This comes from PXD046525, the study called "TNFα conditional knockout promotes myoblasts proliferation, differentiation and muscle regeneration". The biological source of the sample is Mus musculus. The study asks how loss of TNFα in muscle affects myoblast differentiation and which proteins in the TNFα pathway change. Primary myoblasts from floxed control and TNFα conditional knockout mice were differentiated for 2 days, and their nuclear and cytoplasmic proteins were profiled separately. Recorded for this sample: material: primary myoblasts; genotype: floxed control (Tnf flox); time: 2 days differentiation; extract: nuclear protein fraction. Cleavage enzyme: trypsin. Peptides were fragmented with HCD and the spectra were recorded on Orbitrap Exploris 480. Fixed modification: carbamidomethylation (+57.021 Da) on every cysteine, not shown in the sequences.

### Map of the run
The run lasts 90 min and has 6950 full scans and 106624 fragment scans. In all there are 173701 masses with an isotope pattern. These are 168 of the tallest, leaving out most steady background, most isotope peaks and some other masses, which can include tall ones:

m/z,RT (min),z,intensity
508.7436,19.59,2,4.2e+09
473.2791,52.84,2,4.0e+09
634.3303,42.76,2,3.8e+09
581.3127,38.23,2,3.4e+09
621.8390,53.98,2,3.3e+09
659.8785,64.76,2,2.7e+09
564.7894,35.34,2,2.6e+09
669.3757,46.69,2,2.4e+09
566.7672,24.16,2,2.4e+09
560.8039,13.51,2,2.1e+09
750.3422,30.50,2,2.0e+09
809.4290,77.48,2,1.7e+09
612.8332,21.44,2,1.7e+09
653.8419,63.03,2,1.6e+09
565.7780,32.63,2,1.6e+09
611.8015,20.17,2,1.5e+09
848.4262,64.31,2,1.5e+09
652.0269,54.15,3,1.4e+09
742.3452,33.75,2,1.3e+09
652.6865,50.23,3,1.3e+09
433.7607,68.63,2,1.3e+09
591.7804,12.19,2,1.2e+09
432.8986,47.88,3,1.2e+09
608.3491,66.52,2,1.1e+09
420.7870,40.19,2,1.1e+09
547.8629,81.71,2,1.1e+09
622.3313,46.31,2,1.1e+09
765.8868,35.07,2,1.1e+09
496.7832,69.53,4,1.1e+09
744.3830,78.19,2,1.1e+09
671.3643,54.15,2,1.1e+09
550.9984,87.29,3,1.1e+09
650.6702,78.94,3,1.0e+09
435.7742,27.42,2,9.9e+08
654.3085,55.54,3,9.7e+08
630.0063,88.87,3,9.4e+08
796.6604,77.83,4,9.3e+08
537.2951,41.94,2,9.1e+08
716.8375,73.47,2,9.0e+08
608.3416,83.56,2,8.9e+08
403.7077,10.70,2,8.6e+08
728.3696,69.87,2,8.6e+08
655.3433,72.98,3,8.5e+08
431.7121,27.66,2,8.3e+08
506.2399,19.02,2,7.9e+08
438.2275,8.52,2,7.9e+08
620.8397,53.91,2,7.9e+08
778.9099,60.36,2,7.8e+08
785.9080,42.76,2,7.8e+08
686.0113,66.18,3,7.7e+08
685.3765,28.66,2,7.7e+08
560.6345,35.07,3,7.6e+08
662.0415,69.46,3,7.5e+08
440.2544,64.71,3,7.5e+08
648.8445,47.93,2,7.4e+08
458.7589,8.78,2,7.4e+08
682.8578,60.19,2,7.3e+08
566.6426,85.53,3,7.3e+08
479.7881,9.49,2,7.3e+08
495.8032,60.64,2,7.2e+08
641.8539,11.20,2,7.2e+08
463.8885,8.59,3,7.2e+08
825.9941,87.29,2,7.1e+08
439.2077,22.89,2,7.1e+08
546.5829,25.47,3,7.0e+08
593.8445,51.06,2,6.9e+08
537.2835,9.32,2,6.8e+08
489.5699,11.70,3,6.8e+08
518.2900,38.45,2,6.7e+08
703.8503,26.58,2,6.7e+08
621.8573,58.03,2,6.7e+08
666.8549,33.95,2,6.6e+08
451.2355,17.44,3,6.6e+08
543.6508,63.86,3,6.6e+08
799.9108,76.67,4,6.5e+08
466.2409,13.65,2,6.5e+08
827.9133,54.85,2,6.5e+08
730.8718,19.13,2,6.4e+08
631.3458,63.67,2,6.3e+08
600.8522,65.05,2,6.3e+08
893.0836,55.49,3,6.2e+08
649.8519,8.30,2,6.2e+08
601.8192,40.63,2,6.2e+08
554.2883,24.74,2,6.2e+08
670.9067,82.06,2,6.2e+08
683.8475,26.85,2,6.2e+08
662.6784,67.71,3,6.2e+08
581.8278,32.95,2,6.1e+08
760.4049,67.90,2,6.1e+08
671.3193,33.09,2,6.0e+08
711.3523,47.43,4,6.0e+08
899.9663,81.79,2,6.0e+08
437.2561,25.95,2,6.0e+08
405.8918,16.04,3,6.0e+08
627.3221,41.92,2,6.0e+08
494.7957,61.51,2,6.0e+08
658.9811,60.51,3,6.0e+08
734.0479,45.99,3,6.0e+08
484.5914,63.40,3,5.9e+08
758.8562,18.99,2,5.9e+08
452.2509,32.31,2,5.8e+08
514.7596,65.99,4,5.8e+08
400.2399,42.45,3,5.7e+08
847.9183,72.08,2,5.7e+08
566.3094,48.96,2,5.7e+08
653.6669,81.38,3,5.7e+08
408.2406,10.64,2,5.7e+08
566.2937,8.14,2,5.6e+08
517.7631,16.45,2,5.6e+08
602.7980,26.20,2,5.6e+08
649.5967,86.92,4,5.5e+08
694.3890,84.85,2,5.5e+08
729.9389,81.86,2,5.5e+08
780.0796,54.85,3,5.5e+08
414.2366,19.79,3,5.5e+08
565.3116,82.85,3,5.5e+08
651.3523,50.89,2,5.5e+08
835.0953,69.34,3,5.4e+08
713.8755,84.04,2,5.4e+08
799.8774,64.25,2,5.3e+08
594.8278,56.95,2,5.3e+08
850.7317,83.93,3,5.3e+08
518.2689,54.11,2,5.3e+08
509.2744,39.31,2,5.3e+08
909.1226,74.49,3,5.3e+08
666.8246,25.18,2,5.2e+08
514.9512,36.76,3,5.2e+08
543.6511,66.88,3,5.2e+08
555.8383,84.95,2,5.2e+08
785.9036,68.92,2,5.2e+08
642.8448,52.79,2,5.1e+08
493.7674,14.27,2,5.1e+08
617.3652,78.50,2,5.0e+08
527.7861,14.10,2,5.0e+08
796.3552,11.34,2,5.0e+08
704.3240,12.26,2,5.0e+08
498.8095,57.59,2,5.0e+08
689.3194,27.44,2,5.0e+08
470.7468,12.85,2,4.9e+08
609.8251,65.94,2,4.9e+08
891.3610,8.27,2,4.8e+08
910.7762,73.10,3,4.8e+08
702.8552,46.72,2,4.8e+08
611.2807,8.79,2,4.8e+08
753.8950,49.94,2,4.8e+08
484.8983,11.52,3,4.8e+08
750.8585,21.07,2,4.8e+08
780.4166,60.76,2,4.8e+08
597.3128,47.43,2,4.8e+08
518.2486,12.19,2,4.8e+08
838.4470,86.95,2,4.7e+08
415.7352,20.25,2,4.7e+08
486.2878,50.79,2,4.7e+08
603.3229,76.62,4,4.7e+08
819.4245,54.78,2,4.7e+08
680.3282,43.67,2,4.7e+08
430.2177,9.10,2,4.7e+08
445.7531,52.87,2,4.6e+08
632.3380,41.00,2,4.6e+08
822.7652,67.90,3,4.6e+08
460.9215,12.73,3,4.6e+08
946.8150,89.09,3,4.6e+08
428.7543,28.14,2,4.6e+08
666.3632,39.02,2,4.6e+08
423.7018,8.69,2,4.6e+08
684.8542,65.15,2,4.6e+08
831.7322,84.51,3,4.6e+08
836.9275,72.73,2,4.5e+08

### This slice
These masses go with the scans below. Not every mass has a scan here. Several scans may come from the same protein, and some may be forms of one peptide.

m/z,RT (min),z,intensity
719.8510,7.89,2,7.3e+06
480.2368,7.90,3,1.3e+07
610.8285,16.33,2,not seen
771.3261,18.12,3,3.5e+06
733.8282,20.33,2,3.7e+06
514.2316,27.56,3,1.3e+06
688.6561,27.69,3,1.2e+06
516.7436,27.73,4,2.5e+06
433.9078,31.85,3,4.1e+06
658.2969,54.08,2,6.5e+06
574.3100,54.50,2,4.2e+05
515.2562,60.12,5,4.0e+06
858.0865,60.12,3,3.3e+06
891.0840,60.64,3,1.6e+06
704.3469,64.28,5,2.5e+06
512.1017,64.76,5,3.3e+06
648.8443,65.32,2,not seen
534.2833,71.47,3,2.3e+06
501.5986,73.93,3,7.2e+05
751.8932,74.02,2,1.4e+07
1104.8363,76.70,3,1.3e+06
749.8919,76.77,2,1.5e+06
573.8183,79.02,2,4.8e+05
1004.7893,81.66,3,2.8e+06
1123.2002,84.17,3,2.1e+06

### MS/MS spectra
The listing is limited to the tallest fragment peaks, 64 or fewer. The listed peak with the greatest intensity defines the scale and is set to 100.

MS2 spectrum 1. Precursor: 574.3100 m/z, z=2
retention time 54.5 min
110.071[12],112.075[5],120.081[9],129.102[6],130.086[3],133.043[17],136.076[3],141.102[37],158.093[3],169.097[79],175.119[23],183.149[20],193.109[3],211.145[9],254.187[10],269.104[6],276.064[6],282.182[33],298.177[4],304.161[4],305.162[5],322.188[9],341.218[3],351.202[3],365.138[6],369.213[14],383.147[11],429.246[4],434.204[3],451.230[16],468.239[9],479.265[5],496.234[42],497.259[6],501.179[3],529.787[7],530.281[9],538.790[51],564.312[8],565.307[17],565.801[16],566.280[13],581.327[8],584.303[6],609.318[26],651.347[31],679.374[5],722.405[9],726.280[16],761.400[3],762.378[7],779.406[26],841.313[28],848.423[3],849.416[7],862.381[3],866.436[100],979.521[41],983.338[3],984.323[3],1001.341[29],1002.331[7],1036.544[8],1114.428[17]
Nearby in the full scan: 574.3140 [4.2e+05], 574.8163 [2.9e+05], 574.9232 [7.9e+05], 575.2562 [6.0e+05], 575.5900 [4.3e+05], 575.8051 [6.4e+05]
What it could be:
* APLSTGVM(+15.99)SLR, 0.75
Identified fragments:
m/z 141.102: a2
m/z 158.093: y1-NH3
m/z 169.097: b2
m/z 175.119: y1
m/z 183.149: PL-CO internal
m/z 211.145: PL internal
m/z 254.187: a3
m/z 282.182: b3
m/z 298.177: PLS internal
m/z 341.218: a4
m/z 351.202: b4-H2O
m/z 369.213: b4
m/z 529.787: y10-H2O++
m/z 530.281: y10-NH3++
m/z 538.790: y10++
m/z 565.307: precursor-H2O++
m/z 565.801: precursor-NH3++
m/z 761.400: y7-H2O
m/z 762.378: y7-NH3
m/z 779.406: y7
m/z 848.423: y8-H2O
m/z 849.416: y8-NH3
m/z 866.436: y8
m/z 979.521: y9

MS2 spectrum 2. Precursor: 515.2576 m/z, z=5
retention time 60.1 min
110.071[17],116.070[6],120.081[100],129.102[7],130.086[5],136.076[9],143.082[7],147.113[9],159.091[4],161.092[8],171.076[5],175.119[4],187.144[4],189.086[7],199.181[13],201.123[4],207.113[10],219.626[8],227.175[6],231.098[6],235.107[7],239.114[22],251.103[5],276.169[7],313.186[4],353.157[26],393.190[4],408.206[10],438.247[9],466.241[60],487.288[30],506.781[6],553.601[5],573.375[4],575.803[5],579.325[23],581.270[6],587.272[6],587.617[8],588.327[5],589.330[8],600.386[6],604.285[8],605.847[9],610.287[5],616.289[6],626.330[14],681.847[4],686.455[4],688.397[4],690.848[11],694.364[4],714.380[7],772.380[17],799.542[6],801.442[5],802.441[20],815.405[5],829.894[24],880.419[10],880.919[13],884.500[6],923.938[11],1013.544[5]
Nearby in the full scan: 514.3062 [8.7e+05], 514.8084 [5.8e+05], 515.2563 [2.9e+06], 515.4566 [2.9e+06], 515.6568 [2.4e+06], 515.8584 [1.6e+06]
What it could be:
* THNILFSTDYETHEFHLPSGVK, 0.99
Identified fragments:
m/z 110.071: imm. H
m/z 120.081: imm. F
m/z 129.102: y1-H2O
m/z 130.086: y1-NH3
m/z 136.076: imm. Y
m/z 147.113: y1
m/z 161.092: ST-CO internal
m/z 171.076: ST-H2O internal
m/z 189.086: ST internal
m/z 199.181: IL-CO internal
m/z 207.113: FS-CO internal
m/z 227.175: IL internal
m/z 231.098: ET internal
m/z 235.107: FS internal
m/z 239.114: b2
m/z 353.157: b3
m/z 438.247: a4
m/z 466.241: b4
m/z 487.288: y5
m/z 553.601: y14+++
m/z 575.803: y10++
m/z 579.325: b5
m/z 616.289: y16+++
m/z 626.330: y11++
m/z 681.847: y12-H2O++
m/z 690.848: y12++
m/z 772.380: y13++
m/z 829.894: y14++
m/z 880.419: y15++
m/z 880.919: y15++ isotope
m/z 884.500: y8
m/z 923.938: y16++
m/z 1013.544: y9

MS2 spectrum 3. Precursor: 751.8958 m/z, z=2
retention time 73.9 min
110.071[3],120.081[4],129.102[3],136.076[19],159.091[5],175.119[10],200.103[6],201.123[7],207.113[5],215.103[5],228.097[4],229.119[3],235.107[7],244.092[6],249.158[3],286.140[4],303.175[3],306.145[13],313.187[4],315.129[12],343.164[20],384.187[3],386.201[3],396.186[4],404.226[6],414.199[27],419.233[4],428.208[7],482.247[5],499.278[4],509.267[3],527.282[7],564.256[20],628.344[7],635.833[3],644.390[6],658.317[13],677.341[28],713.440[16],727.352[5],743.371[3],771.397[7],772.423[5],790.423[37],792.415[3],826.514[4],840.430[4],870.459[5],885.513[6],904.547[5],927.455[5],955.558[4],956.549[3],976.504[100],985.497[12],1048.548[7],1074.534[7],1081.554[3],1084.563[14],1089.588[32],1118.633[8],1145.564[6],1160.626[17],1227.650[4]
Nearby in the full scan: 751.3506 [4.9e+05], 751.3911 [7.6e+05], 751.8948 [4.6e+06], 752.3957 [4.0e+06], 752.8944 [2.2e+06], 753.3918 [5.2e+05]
What it could be:
* SFAIVDVIPQEER, 0.99
Identified fragments:
m/z 120.081: imm. F
m/z 175.119: y1
m/z 207.113: a2
m/z 235.107: b2
m/z 306.145: b3
m/z 386.201: y6++
m/z 419.233: b4
m/z 658.317: y5
m/z 771.397: y6
m/z 870.459: y7
m/z 985.497: y8
m/z 1084.563: y9
Apparently also in the isolation window: STGLAFSLYQAM(+15.99)AK (2+, m/z 752.38): y7 840.430, y8 927.455, y9 1074.534, y10 1145.564

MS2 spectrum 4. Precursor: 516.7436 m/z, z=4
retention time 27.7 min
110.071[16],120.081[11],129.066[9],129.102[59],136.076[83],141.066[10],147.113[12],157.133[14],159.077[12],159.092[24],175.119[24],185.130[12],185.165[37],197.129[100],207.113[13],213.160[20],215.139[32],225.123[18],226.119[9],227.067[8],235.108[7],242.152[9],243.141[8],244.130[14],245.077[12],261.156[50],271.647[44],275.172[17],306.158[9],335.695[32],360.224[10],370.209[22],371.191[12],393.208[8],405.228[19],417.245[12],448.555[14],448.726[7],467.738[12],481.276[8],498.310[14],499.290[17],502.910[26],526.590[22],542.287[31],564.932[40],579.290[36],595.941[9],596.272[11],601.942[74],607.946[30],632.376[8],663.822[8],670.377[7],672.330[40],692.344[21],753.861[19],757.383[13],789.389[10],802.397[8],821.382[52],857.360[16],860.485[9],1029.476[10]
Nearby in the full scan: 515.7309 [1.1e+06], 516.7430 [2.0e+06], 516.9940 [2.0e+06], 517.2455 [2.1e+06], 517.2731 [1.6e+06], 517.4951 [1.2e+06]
What it could be:
* ELEDAYWKDEDKHVMR, 0.99
Identified fragments:
m/z 110.071: imm. H
m/z 136.076: imm. Y
m/z 159.092: imm. W
m/z 175.119: y1
m/z 207.113: AY-CO internal
m/z 215.139: a2
m/z 225.123: b2-H2O
m/z 227.067: ED-H2O internal
m/z 235.108: AY internal
m/z 244.130: KD internal
m/z 245.077: ED internal
m/z 271.647: y4++
m/z 306.158: y2
m/z 335.695: y5++
m/z 393.208: y6++
m/z 405.228: y3
m/z 448.555: y10+++
m/z 448.726: y7-H2O++
m/z 502.910: y11+++
m/z 526.590: y12+++
m/z 542.287: y4
m/z 564.932: y13+++
m/z 579.290: y9++
m/z 607.946: y14+++
m/z 663.822: y10-NH3++
m/z 670.377: y5
m/z 672.330: y10++
m/z 753.861: y11++
m/z 1029.476: y8

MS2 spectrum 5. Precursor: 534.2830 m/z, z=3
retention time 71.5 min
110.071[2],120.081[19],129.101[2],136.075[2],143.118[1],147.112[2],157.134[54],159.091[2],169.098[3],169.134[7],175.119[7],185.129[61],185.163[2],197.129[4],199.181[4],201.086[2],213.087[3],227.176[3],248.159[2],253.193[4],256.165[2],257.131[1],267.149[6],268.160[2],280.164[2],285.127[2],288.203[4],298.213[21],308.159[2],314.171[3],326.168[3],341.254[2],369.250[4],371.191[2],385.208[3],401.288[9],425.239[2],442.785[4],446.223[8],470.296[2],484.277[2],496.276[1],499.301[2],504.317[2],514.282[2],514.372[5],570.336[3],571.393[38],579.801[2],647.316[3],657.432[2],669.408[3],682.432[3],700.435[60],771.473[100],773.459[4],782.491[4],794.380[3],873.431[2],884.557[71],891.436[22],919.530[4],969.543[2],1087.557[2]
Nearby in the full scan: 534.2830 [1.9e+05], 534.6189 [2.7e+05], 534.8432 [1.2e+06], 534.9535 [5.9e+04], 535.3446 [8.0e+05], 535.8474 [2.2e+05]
What it could be:
* ETIVAPVPFDFTHK, 0.90
Identified fragments:
m/z 110.071: imm. H
m/z 120.081: imm. F
m/z 129.101: y1-H2O
m/z 147.112: y1
m/z 213.087: b2-H2O
m/z 267.149: y2-NH3
m/z 326.168: b3-H2O
m/z 425.239: b4-H2O
m/z 446.223: y7++
m/z 496.276: b5-H2O
m/z 514.282: b5
m/z 579.801: y10++
m/z 647.316: y5
m/z 794.380: y6
m/z 873.431: y7-H2O
m/z 891.436: y7
m/z 1087.557: y9
Apparently also in the isolation window: ALLAEGIILR (2+, m/z 534.84): y1 175.119, b2 185.129, y2 288.203, b3 298.213, b4 369.250, y3 401.288, y4 514.372, y5 571.393, y6 700.435, y7 771.473, y8 884.557

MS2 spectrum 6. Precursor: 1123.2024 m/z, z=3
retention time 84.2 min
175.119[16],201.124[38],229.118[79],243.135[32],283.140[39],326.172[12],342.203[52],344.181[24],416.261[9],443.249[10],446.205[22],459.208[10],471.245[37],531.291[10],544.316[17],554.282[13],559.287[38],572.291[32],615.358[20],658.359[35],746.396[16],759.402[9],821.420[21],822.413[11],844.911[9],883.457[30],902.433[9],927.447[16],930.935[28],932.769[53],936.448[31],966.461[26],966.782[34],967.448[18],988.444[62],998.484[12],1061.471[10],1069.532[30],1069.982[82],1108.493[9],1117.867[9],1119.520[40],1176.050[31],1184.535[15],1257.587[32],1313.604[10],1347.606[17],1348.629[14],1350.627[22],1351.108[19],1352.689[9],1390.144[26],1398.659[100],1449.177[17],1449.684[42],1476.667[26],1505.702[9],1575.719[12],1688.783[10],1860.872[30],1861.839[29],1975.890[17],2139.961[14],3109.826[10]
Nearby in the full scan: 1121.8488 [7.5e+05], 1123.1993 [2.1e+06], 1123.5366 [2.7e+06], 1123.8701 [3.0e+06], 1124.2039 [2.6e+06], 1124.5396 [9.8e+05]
What it could be:
* DLLETPGQYLVYN(+0.98)GDLVEYDADHMAQLQR, 0.98
Identified fragments:
m/z 175.119: y1
m/z 201.124: a2
m/z 229.118: b2
m/z 243.135: LE internal
m/z 283.140: PGQ internal
m/z 326.172: LET-H2O internal
m/z 342.203: b3
m/z 344.181: LET internal
m/z 416.261: y3
m/z 443.249: a4
m/z 446.205: PGQY internal
m/z 471.245: b4
m/z 544.316: y4
m/z 554.282: b5-H2O
m/z 559.287: PGQYL internal
m/z 572.291: b5
m/z 615.358: y5
m/z 658.359: PGQYLV internal
m/z 746.396: y6
m/z 844.911: y14++
m/z 883.457: y7
m/z 902.433: y15++
m/z 930.935: y16++
m/z 988.444: y17++
m/z 998.484: y8
m/z 1061.471: y18-NH3++
m/z 1069.532: y9
m/z 1069.982: y18++
m/z 1119.520: y19++
m/z 1176.050: y20++
m/z 1184.535: y10
m/z 1257.587: y21++
m/z 1347.606: y11
m/z 1390.144: y24-NH3++
m/z 1398.659: y24++
m/z 1449.177: y25++
m/z 1449.684: y25++ isotope
m/z 1476.667: y12
m/z 1575.719: y13
m/z 1688.783: y14
m/z 1860.872: y16
m/z 1975.890: y17

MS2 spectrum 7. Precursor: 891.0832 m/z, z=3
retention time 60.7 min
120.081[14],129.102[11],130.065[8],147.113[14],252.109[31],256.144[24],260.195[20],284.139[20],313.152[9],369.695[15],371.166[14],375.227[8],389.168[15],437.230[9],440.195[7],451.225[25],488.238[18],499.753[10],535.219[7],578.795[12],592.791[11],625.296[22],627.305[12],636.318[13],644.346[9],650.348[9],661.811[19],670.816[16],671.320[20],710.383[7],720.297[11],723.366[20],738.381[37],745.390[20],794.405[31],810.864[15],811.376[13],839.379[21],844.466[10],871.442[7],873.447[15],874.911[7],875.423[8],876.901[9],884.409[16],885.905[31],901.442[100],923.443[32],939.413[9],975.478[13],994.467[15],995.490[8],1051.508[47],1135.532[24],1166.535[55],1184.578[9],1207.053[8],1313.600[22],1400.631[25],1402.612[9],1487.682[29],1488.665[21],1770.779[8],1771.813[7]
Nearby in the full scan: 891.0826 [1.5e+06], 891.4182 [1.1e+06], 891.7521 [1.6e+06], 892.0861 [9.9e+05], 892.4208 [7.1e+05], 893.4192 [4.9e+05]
What it could be:
* NHHVHLYPWSSFDGAEASNFDIK, 0.99
Identified fragments:
m/z 120.081: imm. F
m/z 129.102: y1-H2O
m/z 147.113: y1
m/z 252.109: b2
m/z 256.144: PW-CO internal
m/z 260.195: y2
m/z 284.139: PW internal
m/z 313.152: b5++
m/z 369.695: b6++
m/z 375.227: y3
m/z 389.168: b3
m/z 451.225: b7++
m/z 488.238: b4
m/z 499.753: b8++
m/z 592.791: b9++
m/z 625.296: b5
m/z 627.305: b10-H2O++
m/z 670.816: b11-H2O++
m/z 671.320: b11-NH3++
m/z 710.383: a6
m/z 720.297: PWSSFD internal
m/z 723.366: y6
m/z 738.381: b6
m/z 794.405: y7
m/z 810.864: b13++
m/z 839.379: b14++
m/z 873.447: a7
m/z 874.911: b15++
m/z 876.901: y16-H2O++
m/z 884.409: b7-NH3
m/z 885.905: y16++
m/z 901.442: b7
m/z 923.443: y8
m/z 939.413: b16++
m/z 1051.508: y10
m/z 1166.535: y11
m/z 1184.578: b9
m/z 1313.600: y12
m/z 1400.631: y13
m/z 1487.682: y14
m/z 1488.665: b12-NH3
m/z 1770.779: y16

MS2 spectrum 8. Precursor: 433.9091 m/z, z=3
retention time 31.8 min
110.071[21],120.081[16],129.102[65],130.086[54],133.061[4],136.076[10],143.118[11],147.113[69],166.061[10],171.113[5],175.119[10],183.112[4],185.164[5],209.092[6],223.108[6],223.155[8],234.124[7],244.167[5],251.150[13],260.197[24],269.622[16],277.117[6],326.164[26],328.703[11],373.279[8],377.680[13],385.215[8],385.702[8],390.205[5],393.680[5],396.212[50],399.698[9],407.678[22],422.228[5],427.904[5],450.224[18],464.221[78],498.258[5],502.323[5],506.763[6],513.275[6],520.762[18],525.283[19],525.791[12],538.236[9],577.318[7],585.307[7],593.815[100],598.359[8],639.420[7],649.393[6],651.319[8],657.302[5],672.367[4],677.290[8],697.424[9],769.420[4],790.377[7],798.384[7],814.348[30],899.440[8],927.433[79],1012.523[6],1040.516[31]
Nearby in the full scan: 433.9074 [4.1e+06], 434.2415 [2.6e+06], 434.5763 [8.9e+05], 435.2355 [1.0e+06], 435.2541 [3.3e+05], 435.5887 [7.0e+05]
What it could be:
* LHREDFEILK, 0.50
* LHREDFEIIK, 0.50
Identified fragments for the leading candidate:
m/z 110.071: imm. H
m/z 120.081: imm. F
m/z 129.102: y1-H2O
m/z 130.086: y1-NH3
m/z 147.113: y1
m/z 223.155: a2
m/z 251.150: b2
m/z 260.197: y2
m/z 277.117: FE internal
m/z 326.164: b5++
m/z 373.279: y3
m/z 390.205: FEI internal
m/z 396.212: y9+++
m/z 399.698: b6++
m/z 427.904: precursor-H2O+++
m/z 464.221: b7++
m/z 502.323: y4
m/z 520.762: b8++
m/z 525.283: y8++
m/z 538.236: HRED internal
m/z 585.307: y9-NH3++
m/z 593.815: y9++
m/z 649.393: y5
m/z 651.319: b5
m/z 798.384: b6
m/z 899.440: a7
m/z 927.433: b7
m/z 1012.523: a8
m/z 1040.516: b8

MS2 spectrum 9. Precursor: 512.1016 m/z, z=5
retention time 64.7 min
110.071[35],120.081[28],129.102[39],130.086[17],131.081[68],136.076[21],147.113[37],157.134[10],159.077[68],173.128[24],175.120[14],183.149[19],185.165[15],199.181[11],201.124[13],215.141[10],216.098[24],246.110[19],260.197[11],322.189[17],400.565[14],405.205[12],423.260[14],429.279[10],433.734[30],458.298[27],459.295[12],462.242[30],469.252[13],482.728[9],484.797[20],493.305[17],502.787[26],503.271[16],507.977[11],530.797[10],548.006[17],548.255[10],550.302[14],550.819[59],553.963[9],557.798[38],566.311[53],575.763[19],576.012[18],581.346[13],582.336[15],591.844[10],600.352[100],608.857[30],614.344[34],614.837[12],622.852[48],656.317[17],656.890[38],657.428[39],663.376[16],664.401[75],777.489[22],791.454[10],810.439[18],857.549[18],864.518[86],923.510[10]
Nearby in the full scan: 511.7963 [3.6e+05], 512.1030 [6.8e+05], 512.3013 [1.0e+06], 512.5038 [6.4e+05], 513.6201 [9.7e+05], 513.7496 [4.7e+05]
What it could be:
* IAHLDLKPENILVDQSLAKPTIK, 0.99
Identified fragments:
m/z 110.071: imm. H
m/z 129.102: y1-H2O
m/z 130.086: y1-NH3
m/z 147.113: y1
m/z 157.134: a2
m/z 173.128: SL-CO internal
m/z 201.124: SL internal
m/z 215.141: TI internal
m/z 216.098: QS internal
m/z 260.197: y2
m/z 322.189: b3
m/z 400.565: y11+++
m/z 429.279: y8++
m/z 458.298: y4
m/z 484.797: y9-NH3++
m/z 493.305: y9++
m/z 550.302: b5
m/z 550.819: y10++
m/z 557.798: b10-NH3++
m/z 566.311: b10++
m/z 591.844: y11-NH3++
m/z 600.352: y11++
m/z 614.344: b11-NH3++
m/z 622.852: b11++
m/z 656.890: y12++
m/z 657.428: y6
m/z 663.376: b6
m/z 791.454: y21+++
m/z 857.549: y8

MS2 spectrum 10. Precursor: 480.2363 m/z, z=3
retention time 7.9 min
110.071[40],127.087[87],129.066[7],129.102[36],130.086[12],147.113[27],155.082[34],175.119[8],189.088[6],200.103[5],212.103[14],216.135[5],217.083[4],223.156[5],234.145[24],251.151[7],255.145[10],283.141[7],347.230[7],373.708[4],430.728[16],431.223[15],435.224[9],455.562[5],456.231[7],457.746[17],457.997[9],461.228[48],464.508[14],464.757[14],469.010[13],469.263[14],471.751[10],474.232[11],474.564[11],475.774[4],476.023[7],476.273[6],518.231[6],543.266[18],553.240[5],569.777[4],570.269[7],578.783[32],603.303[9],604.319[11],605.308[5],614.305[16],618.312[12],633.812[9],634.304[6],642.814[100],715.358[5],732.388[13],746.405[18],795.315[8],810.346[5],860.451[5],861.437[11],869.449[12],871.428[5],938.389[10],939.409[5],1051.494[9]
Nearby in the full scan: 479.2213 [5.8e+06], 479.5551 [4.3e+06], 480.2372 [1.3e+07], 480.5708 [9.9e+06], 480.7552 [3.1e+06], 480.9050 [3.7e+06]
What it could be:
* GPGAASEHQQEISK, 0.99
Identified fragments:
m/z 110.071: imm. H
m/z 127.087: a2
m/z 129.066: GA internal
m/z 129.102: y1-H2O
m/z 130.086: y1-NH3
m/z 147.113: y1
m/z 155.082: b2
m/z 189.088: SE-CO internal
m/z 200.103: GAA internal
m/z 212.103: b3
m/z 216.135: y2-H2O
m/z 217.083: SE internal
m/z 234.145: y2
m/z 255.145: a4
m/z 283.141: b4
m/z 347.230: y3
m/z 435.224: y7++
m/z 461.228: y13+++
m/z 474.232: precursor-H2O+++
m/z 474.564: precursor-NH3+++
m/z 476.273: y4
m/z 543.266: y9++
m/z 569.777: y10-H2O++
m/z 570.269: y10-NH3++
m/z 578.783: y10++
m/z 614.305: y11++
m/z 633.812: y12-H2O++
m/z 634.304: y12-NH3++
m/z 642.814: y12++
m/z 715.358: y6-NH3
m/z 732.388: y6
m/z 869.449: y7

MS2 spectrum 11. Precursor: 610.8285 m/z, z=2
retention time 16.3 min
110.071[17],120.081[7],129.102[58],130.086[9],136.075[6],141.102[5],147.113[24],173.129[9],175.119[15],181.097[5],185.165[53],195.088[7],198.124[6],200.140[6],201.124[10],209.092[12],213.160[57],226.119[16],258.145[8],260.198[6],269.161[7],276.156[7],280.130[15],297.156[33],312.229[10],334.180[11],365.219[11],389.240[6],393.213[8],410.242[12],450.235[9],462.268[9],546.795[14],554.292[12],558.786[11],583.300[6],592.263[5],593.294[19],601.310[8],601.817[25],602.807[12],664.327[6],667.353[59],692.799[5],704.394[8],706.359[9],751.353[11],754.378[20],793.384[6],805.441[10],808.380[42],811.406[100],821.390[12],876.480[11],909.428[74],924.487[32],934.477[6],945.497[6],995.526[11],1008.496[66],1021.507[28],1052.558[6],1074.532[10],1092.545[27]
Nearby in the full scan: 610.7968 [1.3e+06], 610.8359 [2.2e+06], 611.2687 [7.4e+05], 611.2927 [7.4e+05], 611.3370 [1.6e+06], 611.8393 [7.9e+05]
What it could be:
* KASLDTSELEK, 0.90
Identified fragments:
m/z 129.102: y1-H2O
m/z 130.086: y1-NH3
m/z 147.113: y1
m/z 200.140: b2
m/z 258.145: b5++
m/z 269.161: b3-H2O
m/z 276.156: y2
m/z 389.240: y3
m/z 601.817: precursor-H2O++
m/z 706.359: y6
m/z 821.390: y7
m/z 934.477: y8
m/z 945.497: b9
m/z 1021.507: y9
m/z 1074.532: b10
m/z 1092.545: y10

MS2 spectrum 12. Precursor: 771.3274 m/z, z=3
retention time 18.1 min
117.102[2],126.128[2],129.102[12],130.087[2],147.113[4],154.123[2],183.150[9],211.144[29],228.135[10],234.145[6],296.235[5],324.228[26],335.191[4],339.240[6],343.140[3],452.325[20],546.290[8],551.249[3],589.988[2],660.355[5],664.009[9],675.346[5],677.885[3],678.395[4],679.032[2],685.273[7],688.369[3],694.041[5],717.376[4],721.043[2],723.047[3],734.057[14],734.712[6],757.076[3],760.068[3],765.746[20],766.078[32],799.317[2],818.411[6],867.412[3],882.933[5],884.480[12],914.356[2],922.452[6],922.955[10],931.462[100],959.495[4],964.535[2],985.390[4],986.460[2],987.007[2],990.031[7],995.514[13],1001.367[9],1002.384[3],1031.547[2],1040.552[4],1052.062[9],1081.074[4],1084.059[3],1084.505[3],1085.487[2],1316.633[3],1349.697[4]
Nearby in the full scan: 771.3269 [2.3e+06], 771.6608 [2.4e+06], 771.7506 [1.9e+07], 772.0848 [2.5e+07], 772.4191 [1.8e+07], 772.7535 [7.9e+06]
What it could be:
* VQVTGHNMGCQVSDNPCGNTH, 0.90
Identified fragments:
m/z 228.135: b2
m/z 343.140: y6++
m/z 685.273: y6
m/z 799.317: y7
m/z 867.412: b8
m/z 914.356: y8
m/z 1001.367: y9

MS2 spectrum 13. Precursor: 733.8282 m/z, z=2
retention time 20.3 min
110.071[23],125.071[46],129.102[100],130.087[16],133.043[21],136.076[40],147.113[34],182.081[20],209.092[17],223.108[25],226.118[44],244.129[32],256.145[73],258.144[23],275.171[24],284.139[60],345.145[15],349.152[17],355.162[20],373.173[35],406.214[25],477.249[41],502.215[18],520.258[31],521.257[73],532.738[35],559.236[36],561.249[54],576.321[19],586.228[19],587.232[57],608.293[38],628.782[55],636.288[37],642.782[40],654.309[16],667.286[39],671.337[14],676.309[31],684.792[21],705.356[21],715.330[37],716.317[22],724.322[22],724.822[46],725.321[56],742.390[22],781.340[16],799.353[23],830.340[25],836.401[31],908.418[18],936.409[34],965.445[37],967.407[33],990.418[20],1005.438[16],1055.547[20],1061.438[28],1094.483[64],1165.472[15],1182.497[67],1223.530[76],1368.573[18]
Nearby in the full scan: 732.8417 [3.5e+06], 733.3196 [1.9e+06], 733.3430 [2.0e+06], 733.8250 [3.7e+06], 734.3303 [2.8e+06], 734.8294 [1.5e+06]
What it could be:
* DKEEEMEVAMQK, 0.99
Identified fragments:
m/z 129.102: y1-H2O
m/z 130.087: y1-NH3
m/z 147.113: y1
m/z 226.118: b2-H2O
m/z 244.129: b2
m/z 258.144: y2-NH3
m/z 275.171: y2
m/z 355.162: b3-H2O
m/z 373.173: b3
m/z 406.214: y3
m/z 477.249: y4
m/z 502.215: b4
m/z 576.321: y5
m/z 676.309: y11++
m/z 705.356: y6
m/z 724.822: precursor-H2O++
m/z 725.321: precursor-NH3++
m/z 836.401: y7
m/z 965.445: y8
m/z 990.418: b8
m/z 1061.438: b9
m/z 1094.483: y9
m/z 1223.530: y10

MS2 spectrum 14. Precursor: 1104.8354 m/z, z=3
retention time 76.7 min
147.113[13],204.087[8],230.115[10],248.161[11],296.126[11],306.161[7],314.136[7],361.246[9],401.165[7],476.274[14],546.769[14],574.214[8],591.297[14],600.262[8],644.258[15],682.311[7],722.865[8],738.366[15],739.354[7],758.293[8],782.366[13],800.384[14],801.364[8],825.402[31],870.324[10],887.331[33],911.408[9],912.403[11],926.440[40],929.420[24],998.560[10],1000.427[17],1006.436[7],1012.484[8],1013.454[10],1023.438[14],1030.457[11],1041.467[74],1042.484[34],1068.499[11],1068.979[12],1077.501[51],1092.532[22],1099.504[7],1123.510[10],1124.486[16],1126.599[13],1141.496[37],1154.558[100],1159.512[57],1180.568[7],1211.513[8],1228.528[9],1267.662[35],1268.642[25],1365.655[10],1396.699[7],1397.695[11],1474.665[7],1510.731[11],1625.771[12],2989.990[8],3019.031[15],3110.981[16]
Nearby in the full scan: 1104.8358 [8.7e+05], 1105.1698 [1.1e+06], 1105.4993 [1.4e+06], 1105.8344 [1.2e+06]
What it could be:
* TQGPTDSLETEPSESQDNEILDTSFDDLTK, 0.99
Identified fragments:
m/z 147.113: y1
m/z 230.115: b2
m/z 248.161: y2
m/z 296.126: PTD-H2O internal
m/z 314.136: PTD internal
m/z 361.246: y3
m/z 401.165: PTDS internal
m/z 476.274: y4
m/z 591.297: y5
m/z 600.262: b6
m/z 644.258: PSESQD internal
m/z 738.366: y6
m/z 782.366: b8-H2O
m/z 800.384: b8
m/z 825.402: y7
m/z 911.408: b9-H2O
m/z 912.403: b9-NH3
m/z 926.440: y8
m/z 929.420: b9
m/z 1013.454: b10-NH3
m/z 1030.457: b10
m/z 1041.467: y9
m/z 1068.499: y19-H2O++
m/z 1068.979: y19-NH3++
m/z 1077.501: y19++
m/z 1141.496: b11-H2O
m/z 1154.558: y10
m/z 1159.512: b11
m/z 1267.662: y11
m/z 1396.699: y12
m/z 1397.695: y12 isotope
m/z 1510.731: y13
m/z 1625.771: y14

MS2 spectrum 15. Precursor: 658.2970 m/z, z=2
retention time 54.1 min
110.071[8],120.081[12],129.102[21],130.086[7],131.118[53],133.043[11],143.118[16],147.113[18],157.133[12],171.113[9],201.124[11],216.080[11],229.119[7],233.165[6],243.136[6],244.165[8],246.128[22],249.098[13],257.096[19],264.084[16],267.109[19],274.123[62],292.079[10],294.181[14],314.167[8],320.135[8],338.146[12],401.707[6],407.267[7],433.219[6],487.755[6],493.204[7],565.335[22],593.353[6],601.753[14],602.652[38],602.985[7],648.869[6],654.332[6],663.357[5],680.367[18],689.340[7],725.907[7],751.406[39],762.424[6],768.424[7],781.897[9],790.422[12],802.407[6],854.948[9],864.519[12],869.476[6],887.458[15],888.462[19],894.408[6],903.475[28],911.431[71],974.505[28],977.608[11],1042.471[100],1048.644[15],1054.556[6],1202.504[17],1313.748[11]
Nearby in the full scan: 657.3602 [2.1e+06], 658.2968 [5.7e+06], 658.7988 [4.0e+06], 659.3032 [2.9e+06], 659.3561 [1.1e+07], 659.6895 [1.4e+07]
What it could be:
* LCMCADGTLFK, 0.99
Identified fragments:
m/z 120.081: imm. F
m/z 129.102: y1-H2O
m/z 130.086: y1-NH3
m/z 133.043: imm. C(cam)
m/z 147.113: y1
m/z 246.128: a2
m/z 264.084: CM-CO internal
m/z 274.123: b2
m/z 292.079: CM internal
m/z 294.181: y2
m/z 407.267: y3
m/z 565.335: y5
m/z 601.753: y10++
m/z 680.367: y6
m/z 751.406: y7
m/z 894.408: y8-NH3
m/z 911.431: y8
m/z 1042.471: y9
m/z 1202.504: y10
Apparently also in the isolation window: EHALLAYTLGVK (2+, m/z 657.88): b2 267.109, b3 338.146, y8 864.519, y9 977.608, y10 1048.644

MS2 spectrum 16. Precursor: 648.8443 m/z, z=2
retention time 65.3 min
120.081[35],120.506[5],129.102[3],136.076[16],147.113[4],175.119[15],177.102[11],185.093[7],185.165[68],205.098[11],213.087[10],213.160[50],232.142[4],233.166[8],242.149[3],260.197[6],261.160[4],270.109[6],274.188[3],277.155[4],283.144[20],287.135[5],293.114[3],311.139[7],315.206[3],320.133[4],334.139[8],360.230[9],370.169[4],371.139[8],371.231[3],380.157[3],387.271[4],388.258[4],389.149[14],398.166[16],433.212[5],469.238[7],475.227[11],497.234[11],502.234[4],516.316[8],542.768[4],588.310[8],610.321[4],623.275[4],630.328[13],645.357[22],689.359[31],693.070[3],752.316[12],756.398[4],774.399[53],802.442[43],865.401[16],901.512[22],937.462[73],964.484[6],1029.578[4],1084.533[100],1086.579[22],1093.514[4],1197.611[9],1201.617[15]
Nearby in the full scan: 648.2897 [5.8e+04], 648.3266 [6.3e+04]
What it could be:
* VLFYEEELVR, 0.99
Identified fragments:
m/z 120.081: imm. F
m/z 136.076: imm. Y
m/z 175.119: y1
m/z 185.165: a2
m/z 213.160: b2
m/z 233.166: LF-CO internal
m/z 261.160: LF internal
m/z 274.188: y2
m/z 283.144: FY-CO internal
m/z 293.114: YE internal
m/z 311.139: FY internal
m/z 360.230: b3
m/z 387.271: y3
m/z 469.238: y7++
m/z 516.316: y4
m/z 542.768: y8++
m/z 645.357: y5
m/z 774.399: y6
m/z 937.462: y7
m/z 1084.533: y8
m/z 1197.611: y9
Apparently also in the isolation window: GFEVIEEFDGR (2+, m/z 649.31): b2 205.098, y2 232.142, b3 334.139, b4 433.212, y5 623.275, y7 865.401, y9 1093.514

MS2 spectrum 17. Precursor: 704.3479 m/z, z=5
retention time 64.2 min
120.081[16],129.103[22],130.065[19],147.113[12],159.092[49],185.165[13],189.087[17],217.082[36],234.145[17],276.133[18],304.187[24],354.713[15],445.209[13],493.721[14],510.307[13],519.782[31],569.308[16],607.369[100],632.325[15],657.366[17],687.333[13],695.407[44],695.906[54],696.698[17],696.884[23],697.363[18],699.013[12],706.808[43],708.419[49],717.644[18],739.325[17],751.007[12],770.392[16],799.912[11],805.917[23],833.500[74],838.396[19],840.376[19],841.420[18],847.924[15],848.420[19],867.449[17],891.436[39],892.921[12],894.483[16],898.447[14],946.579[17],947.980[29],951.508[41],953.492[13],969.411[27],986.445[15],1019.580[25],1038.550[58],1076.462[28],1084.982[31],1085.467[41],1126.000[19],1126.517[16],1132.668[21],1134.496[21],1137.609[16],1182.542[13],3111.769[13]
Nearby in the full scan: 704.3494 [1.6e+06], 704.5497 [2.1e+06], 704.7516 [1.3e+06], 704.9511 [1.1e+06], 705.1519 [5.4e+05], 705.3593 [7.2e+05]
What it could be:
* QSCRPDIEISEDPKEPDGDVLVSGWTPVHVR, 0.90
Identified fragments:
m/z 159.092: imm. W
m/z 189.087: SE-CO internal
m/z 217.082: SE internal
m/z 304.187: y5++
m/z 354.713: y6++
m/z 493.721: b8++
m/z 510.307: y4
m/z 519.782: y9++
m/z 569.308: y10++
m/z 607.369: y5
m/z 696.698: y19+++
m/z 706.808: b12-H2O++
m/z 708.419: y6
m/z 840.376: b7-NH3
m/z 867.449: y16++
m/z 892.921: b15++
m/z 894.483: y7
m/z 951.508: y8
m/z 969.411: b8-NH3
m/z 986.445: b8
m/z 1038.550: y9
m/z 1076.462: b19-NH3++
m/z 1084.982: b19++
m/z 1126.000: b20-NH3++
m/z 1134.496: b20++
m/z 1137.609: y10
m/z 1182.542: b21-NH3++

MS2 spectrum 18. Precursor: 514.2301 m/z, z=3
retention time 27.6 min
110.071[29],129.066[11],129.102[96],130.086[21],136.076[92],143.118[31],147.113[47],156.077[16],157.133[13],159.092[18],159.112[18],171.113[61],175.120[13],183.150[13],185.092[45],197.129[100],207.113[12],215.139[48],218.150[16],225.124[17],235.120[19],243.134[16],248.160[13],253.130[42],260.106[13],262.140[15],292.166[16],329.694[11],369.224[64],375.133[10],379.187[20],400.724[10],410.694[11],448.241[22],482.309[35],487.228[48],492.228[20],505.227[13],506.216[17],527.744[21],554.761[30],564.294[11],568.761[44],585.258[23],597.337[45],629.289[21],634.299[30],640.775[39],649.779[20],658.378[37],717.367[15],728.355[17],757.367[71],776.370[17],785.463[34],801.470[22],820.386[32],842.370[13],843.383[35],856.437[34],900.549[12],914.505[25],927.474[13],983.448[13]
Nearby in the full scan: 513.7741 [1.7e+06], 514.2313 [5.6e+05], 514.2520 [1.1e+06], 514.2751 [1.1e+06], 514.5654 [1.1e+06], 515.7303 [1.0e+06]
What it could be:
* ELEDAYWKDEDK, 0.99
Identified fragments:
m/z 129.102: y1-H2O
m/z 130.086: y1-NH3
m/z 136.076: imm. Y
m/z 147.113: y1
m/z 159.092: imm. W
m/z 215.139: a2
m/z 225.124: b2-H2O
m/z 243.134: b2
m/z 262.140: y2
m/z 410.694: y6++
m/z 492.228: y7++
m/z 506.216: y4
m/z 527.744: y8++
m/z 585.258: y9++
m/z 634.299: y5
m/z 640.775: y10-H2O++
m/z 649.779: y10++
m/z 820.386: y6
m/z 983.448: y7

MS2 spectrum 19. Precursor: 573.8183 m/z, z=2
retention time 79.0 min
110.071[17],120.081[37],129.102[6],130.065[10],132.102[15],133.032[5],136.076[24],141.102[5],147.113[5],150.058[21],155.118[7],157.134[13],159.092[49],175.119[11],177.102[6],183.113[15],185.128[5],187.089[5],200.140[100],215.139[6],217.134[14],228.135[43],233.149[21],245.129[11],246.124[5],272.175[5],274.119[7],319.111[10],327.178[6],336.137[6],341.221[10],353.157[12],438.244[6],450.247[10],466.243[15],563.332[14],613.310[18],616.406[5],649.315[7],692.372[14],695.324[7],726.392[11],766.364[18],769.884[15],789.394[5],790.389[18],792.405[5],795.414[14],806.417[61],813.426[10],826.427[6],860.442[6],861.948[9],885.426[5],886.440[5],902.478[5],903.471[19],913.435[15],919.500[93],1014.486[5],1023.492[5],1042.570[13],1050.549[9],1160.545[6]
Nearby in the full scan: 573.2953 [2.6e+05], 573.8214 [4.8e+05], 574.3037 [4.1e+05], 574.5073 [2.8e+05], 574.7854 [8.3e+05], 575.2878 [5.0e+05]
What it could be:
* NILNELFQR, 0.99
Identified fragments:
m/z 120.081: imm. F
m/z 175.119: y1
m/z 200.140: a2
m/z 228.135: b2
m/z 341.221: b3
m/z 450.247: y3
m/z 563.332: y4
m/z 692.372: y5
m/z 789.394: y6-NH3
m/z 806.417: y6
m/z 902.478: y7-NH3
m/z 919.500: y7

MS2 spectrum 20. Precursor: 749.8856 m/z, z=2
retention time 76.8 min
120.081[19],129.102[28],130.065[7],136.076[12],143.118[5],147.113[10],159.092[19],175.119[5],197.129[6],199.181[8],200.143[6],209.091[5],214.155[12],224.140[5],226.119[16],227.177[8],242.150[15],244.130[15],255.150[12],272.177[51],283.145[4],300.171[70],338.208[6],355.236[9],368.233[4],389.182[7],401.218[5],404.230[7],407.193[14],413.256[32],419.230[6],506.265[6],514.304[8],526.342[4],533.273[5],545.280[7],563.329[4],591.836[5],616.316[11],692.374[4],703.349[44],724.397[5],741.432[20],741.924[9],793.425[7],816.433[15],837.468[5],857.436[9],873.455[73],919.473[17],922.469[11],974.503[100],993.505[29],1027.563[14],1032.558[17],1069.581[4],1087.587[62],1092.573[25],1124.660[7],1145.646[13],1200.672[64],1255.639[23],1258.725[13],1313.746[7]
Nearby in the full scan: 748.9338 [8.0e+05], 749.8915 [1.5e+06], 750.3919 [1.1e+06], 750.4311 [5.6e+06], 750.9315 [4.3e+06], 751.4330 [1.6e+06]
What it could be:
* DKYVAEFLEWAK, 0.99
Identified fragments:
m/z 120.081: imm. F
m/z 129.102: y1-H2O
m/z 136.076: imm. Y
m/z 147.113: y1
m/z 159.092: imm. W
m/z 226.119: b2-H2O
m/z 244.130: b2
m/z 389.182: b3-H2O
m/z 404.230: y3
m/z 407.193: b3
m/z 506.265: b4
m/z 533.273: y4
m/z 692.374: y11++
m/z 793.425: y6
m/z 922.469: y7
m/z 993.505: y8
m/z 1092.573: y9
m/z 1255.639: y10

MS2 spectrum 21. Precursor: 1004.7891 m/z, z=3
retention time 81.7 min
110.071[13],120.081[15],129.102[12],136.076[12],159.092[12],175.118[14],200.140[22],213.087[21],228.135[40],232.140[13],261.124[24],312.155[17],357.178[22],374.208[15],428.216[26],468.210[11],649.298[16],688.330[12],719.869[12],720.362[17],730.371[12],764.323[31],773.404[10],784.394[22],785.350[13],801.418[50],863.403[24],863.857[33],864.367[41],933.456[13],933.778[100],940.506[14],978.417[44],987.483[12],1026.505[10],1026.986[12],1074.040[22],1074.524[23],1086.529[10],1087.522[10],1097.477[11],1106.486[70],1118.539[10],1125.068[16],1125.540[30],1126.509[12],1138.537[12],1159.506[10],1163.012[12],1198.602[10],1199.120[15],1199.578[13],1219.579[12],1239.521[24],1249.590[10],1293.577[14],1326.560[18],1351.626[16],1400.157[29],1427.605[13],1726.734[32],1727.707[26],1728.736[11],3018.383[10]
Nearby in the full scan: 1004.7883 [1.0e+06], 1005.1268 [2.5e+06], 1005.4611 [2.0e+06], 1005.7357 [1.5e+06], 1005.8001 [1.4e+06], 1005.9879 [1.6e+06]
What it could be:
* NLEAPYIPDVSSPSDTSNFDVDDDMLR, 0.99
Identified fragments:
m/z 120.081: imm. F
m/z 136.076: imm. Y
m/z 175.118: y1
m/z 200.140: a2
m/z 213.087: PD internal
m/z 228.135: b2
m/z 261.124: PY internal
m/z 312.155: PDV internal
m/z 357.178: b3
m/z 374.208: PYI internal
m/z 428.216: b4
m/z 649.298: y5
m/z 688.330: b6
m/z 764.323: y6
m/z 784.394: b7-NH3
m/z 801.418: b7
m/z 863.403: y7
m/z 863.857: y15++
m/z 978.417: y8
m/z 1097.477: y20-H2O++
m/z 1106.486: y20++
m/z 1163.012: y21++
m/z 1199.578: b11
m/z 1239.521: y10
m/z 1326.560: y11
m/z 1427.605: y12
m/z 1726.734: y15

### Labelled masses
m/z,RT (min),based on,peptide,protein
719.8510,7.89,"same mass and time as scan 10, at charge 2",GPGAASEHQQEISK,Cdc42bpb
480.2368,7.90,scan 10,GPGAASEHQQEISK,Cdc42bpb
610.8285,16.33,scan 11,KASLDTSELEK,Trio
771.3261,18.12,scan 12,VQVTGHNMGCQVSDNPCGNTH,Sgcb
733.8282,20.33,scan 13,DKEEEMEVAMQK,Cdc42bpb
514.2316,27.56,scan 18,ELEDAYWKDEDK,Ccdc124
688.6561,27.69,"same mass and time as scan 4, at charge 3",ELEDAYWKDEDKHVMR,Ccdc124
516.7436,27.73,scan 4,ELEDAYWKDEDKHVMR,Ccdc124
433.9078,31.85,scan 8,LHREDFEILK (I or L uncertain),Cdc42bpb (or a close relative)
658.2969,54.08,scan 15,LCMCADGTLFK,Sgcb
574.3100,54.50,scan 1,APLSTGVM(+15.99)SLR (uncertain),-
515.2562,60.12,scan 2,THNILFSTDYETHEFHLPSGVK,Sgcb
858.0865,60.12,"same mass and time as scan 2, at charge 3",THNILFSTDYETHEFHLPSGVK,Sgcb
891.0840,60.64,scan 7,NHHVHLYPWSSFDGAEASNFDIK,Cdc42bpb
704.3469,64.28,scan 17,QSCRPDIEISEDPKEPDGDVLVSGWTPVHVR,Rpp38
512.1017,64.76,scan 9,IAHLDLKPENILVDQSLAKPTIK,Trio
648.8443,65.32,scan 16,VLFYEEELVR,Cdc42bpb
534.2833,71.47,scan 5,ETIVAPVPFDFTHK,Gfm1
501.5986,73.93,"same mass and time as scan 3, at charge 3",SFAIVDVIPQEER,Ttn (or a close relative)
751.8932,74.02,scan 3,SFAIVDVIPQEER,Ttn (or a close relative)
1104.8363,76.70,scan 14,TQGPTDSLETEPSESQDNEILDTSFDDLTK,Rpp38
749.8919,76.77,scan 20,DKYVAEFLEWAK,Cdc42bpb
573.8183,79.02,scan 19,NILNELFQR,Trio
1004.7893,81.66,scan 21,NLEAPYIPDVSSPSDTSNFDVDDDMLR,Cdc42bpb
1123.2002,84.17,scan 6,DLLETPGQYLVYN(+0.98)GDLVEYDADHMAQLQR,Exoc8

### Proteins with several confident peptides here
- Scans 2, 12 and 15: 3 peptides of Beta-sarcoglycan (Sgcb, P82349). These scans cover residues 177-198 and 289-320 of its 320 residues.
- Scans 4 and 18: 2 peptides of Coiled-coil domain-containing protein 124 (Ccdc124, Q9D8X2). These scans cover residues 33-48 of its 217 residues.
- Scans 7, 8, 10, 13, 16, 20 and 21: 7 peptides of Serine/threonine-protein kinase MRCK beta (Cdc42bpb, Q7TT50). These scans cover residues 49-60, 71-80, 352-378, 600-611, 672-685, 694-703 and 1301-1323 of its 1713 residues. 1 of the peptides could also come from a close relative.
- Scans 9, 11 and 19: 3 peptides of Triple functional domain protein (Trio, Q0KL02). These scans cover residues 1111-1119, 2120-2130 and 2914-2936 of its 3102 residues.
- Scans 14 and 17: 2 peptides of Ribonuclease P protein subunit p38 (Rpp38, Q80UU2). These scans cover residues 75-105 and 207-236 of its 280 residues.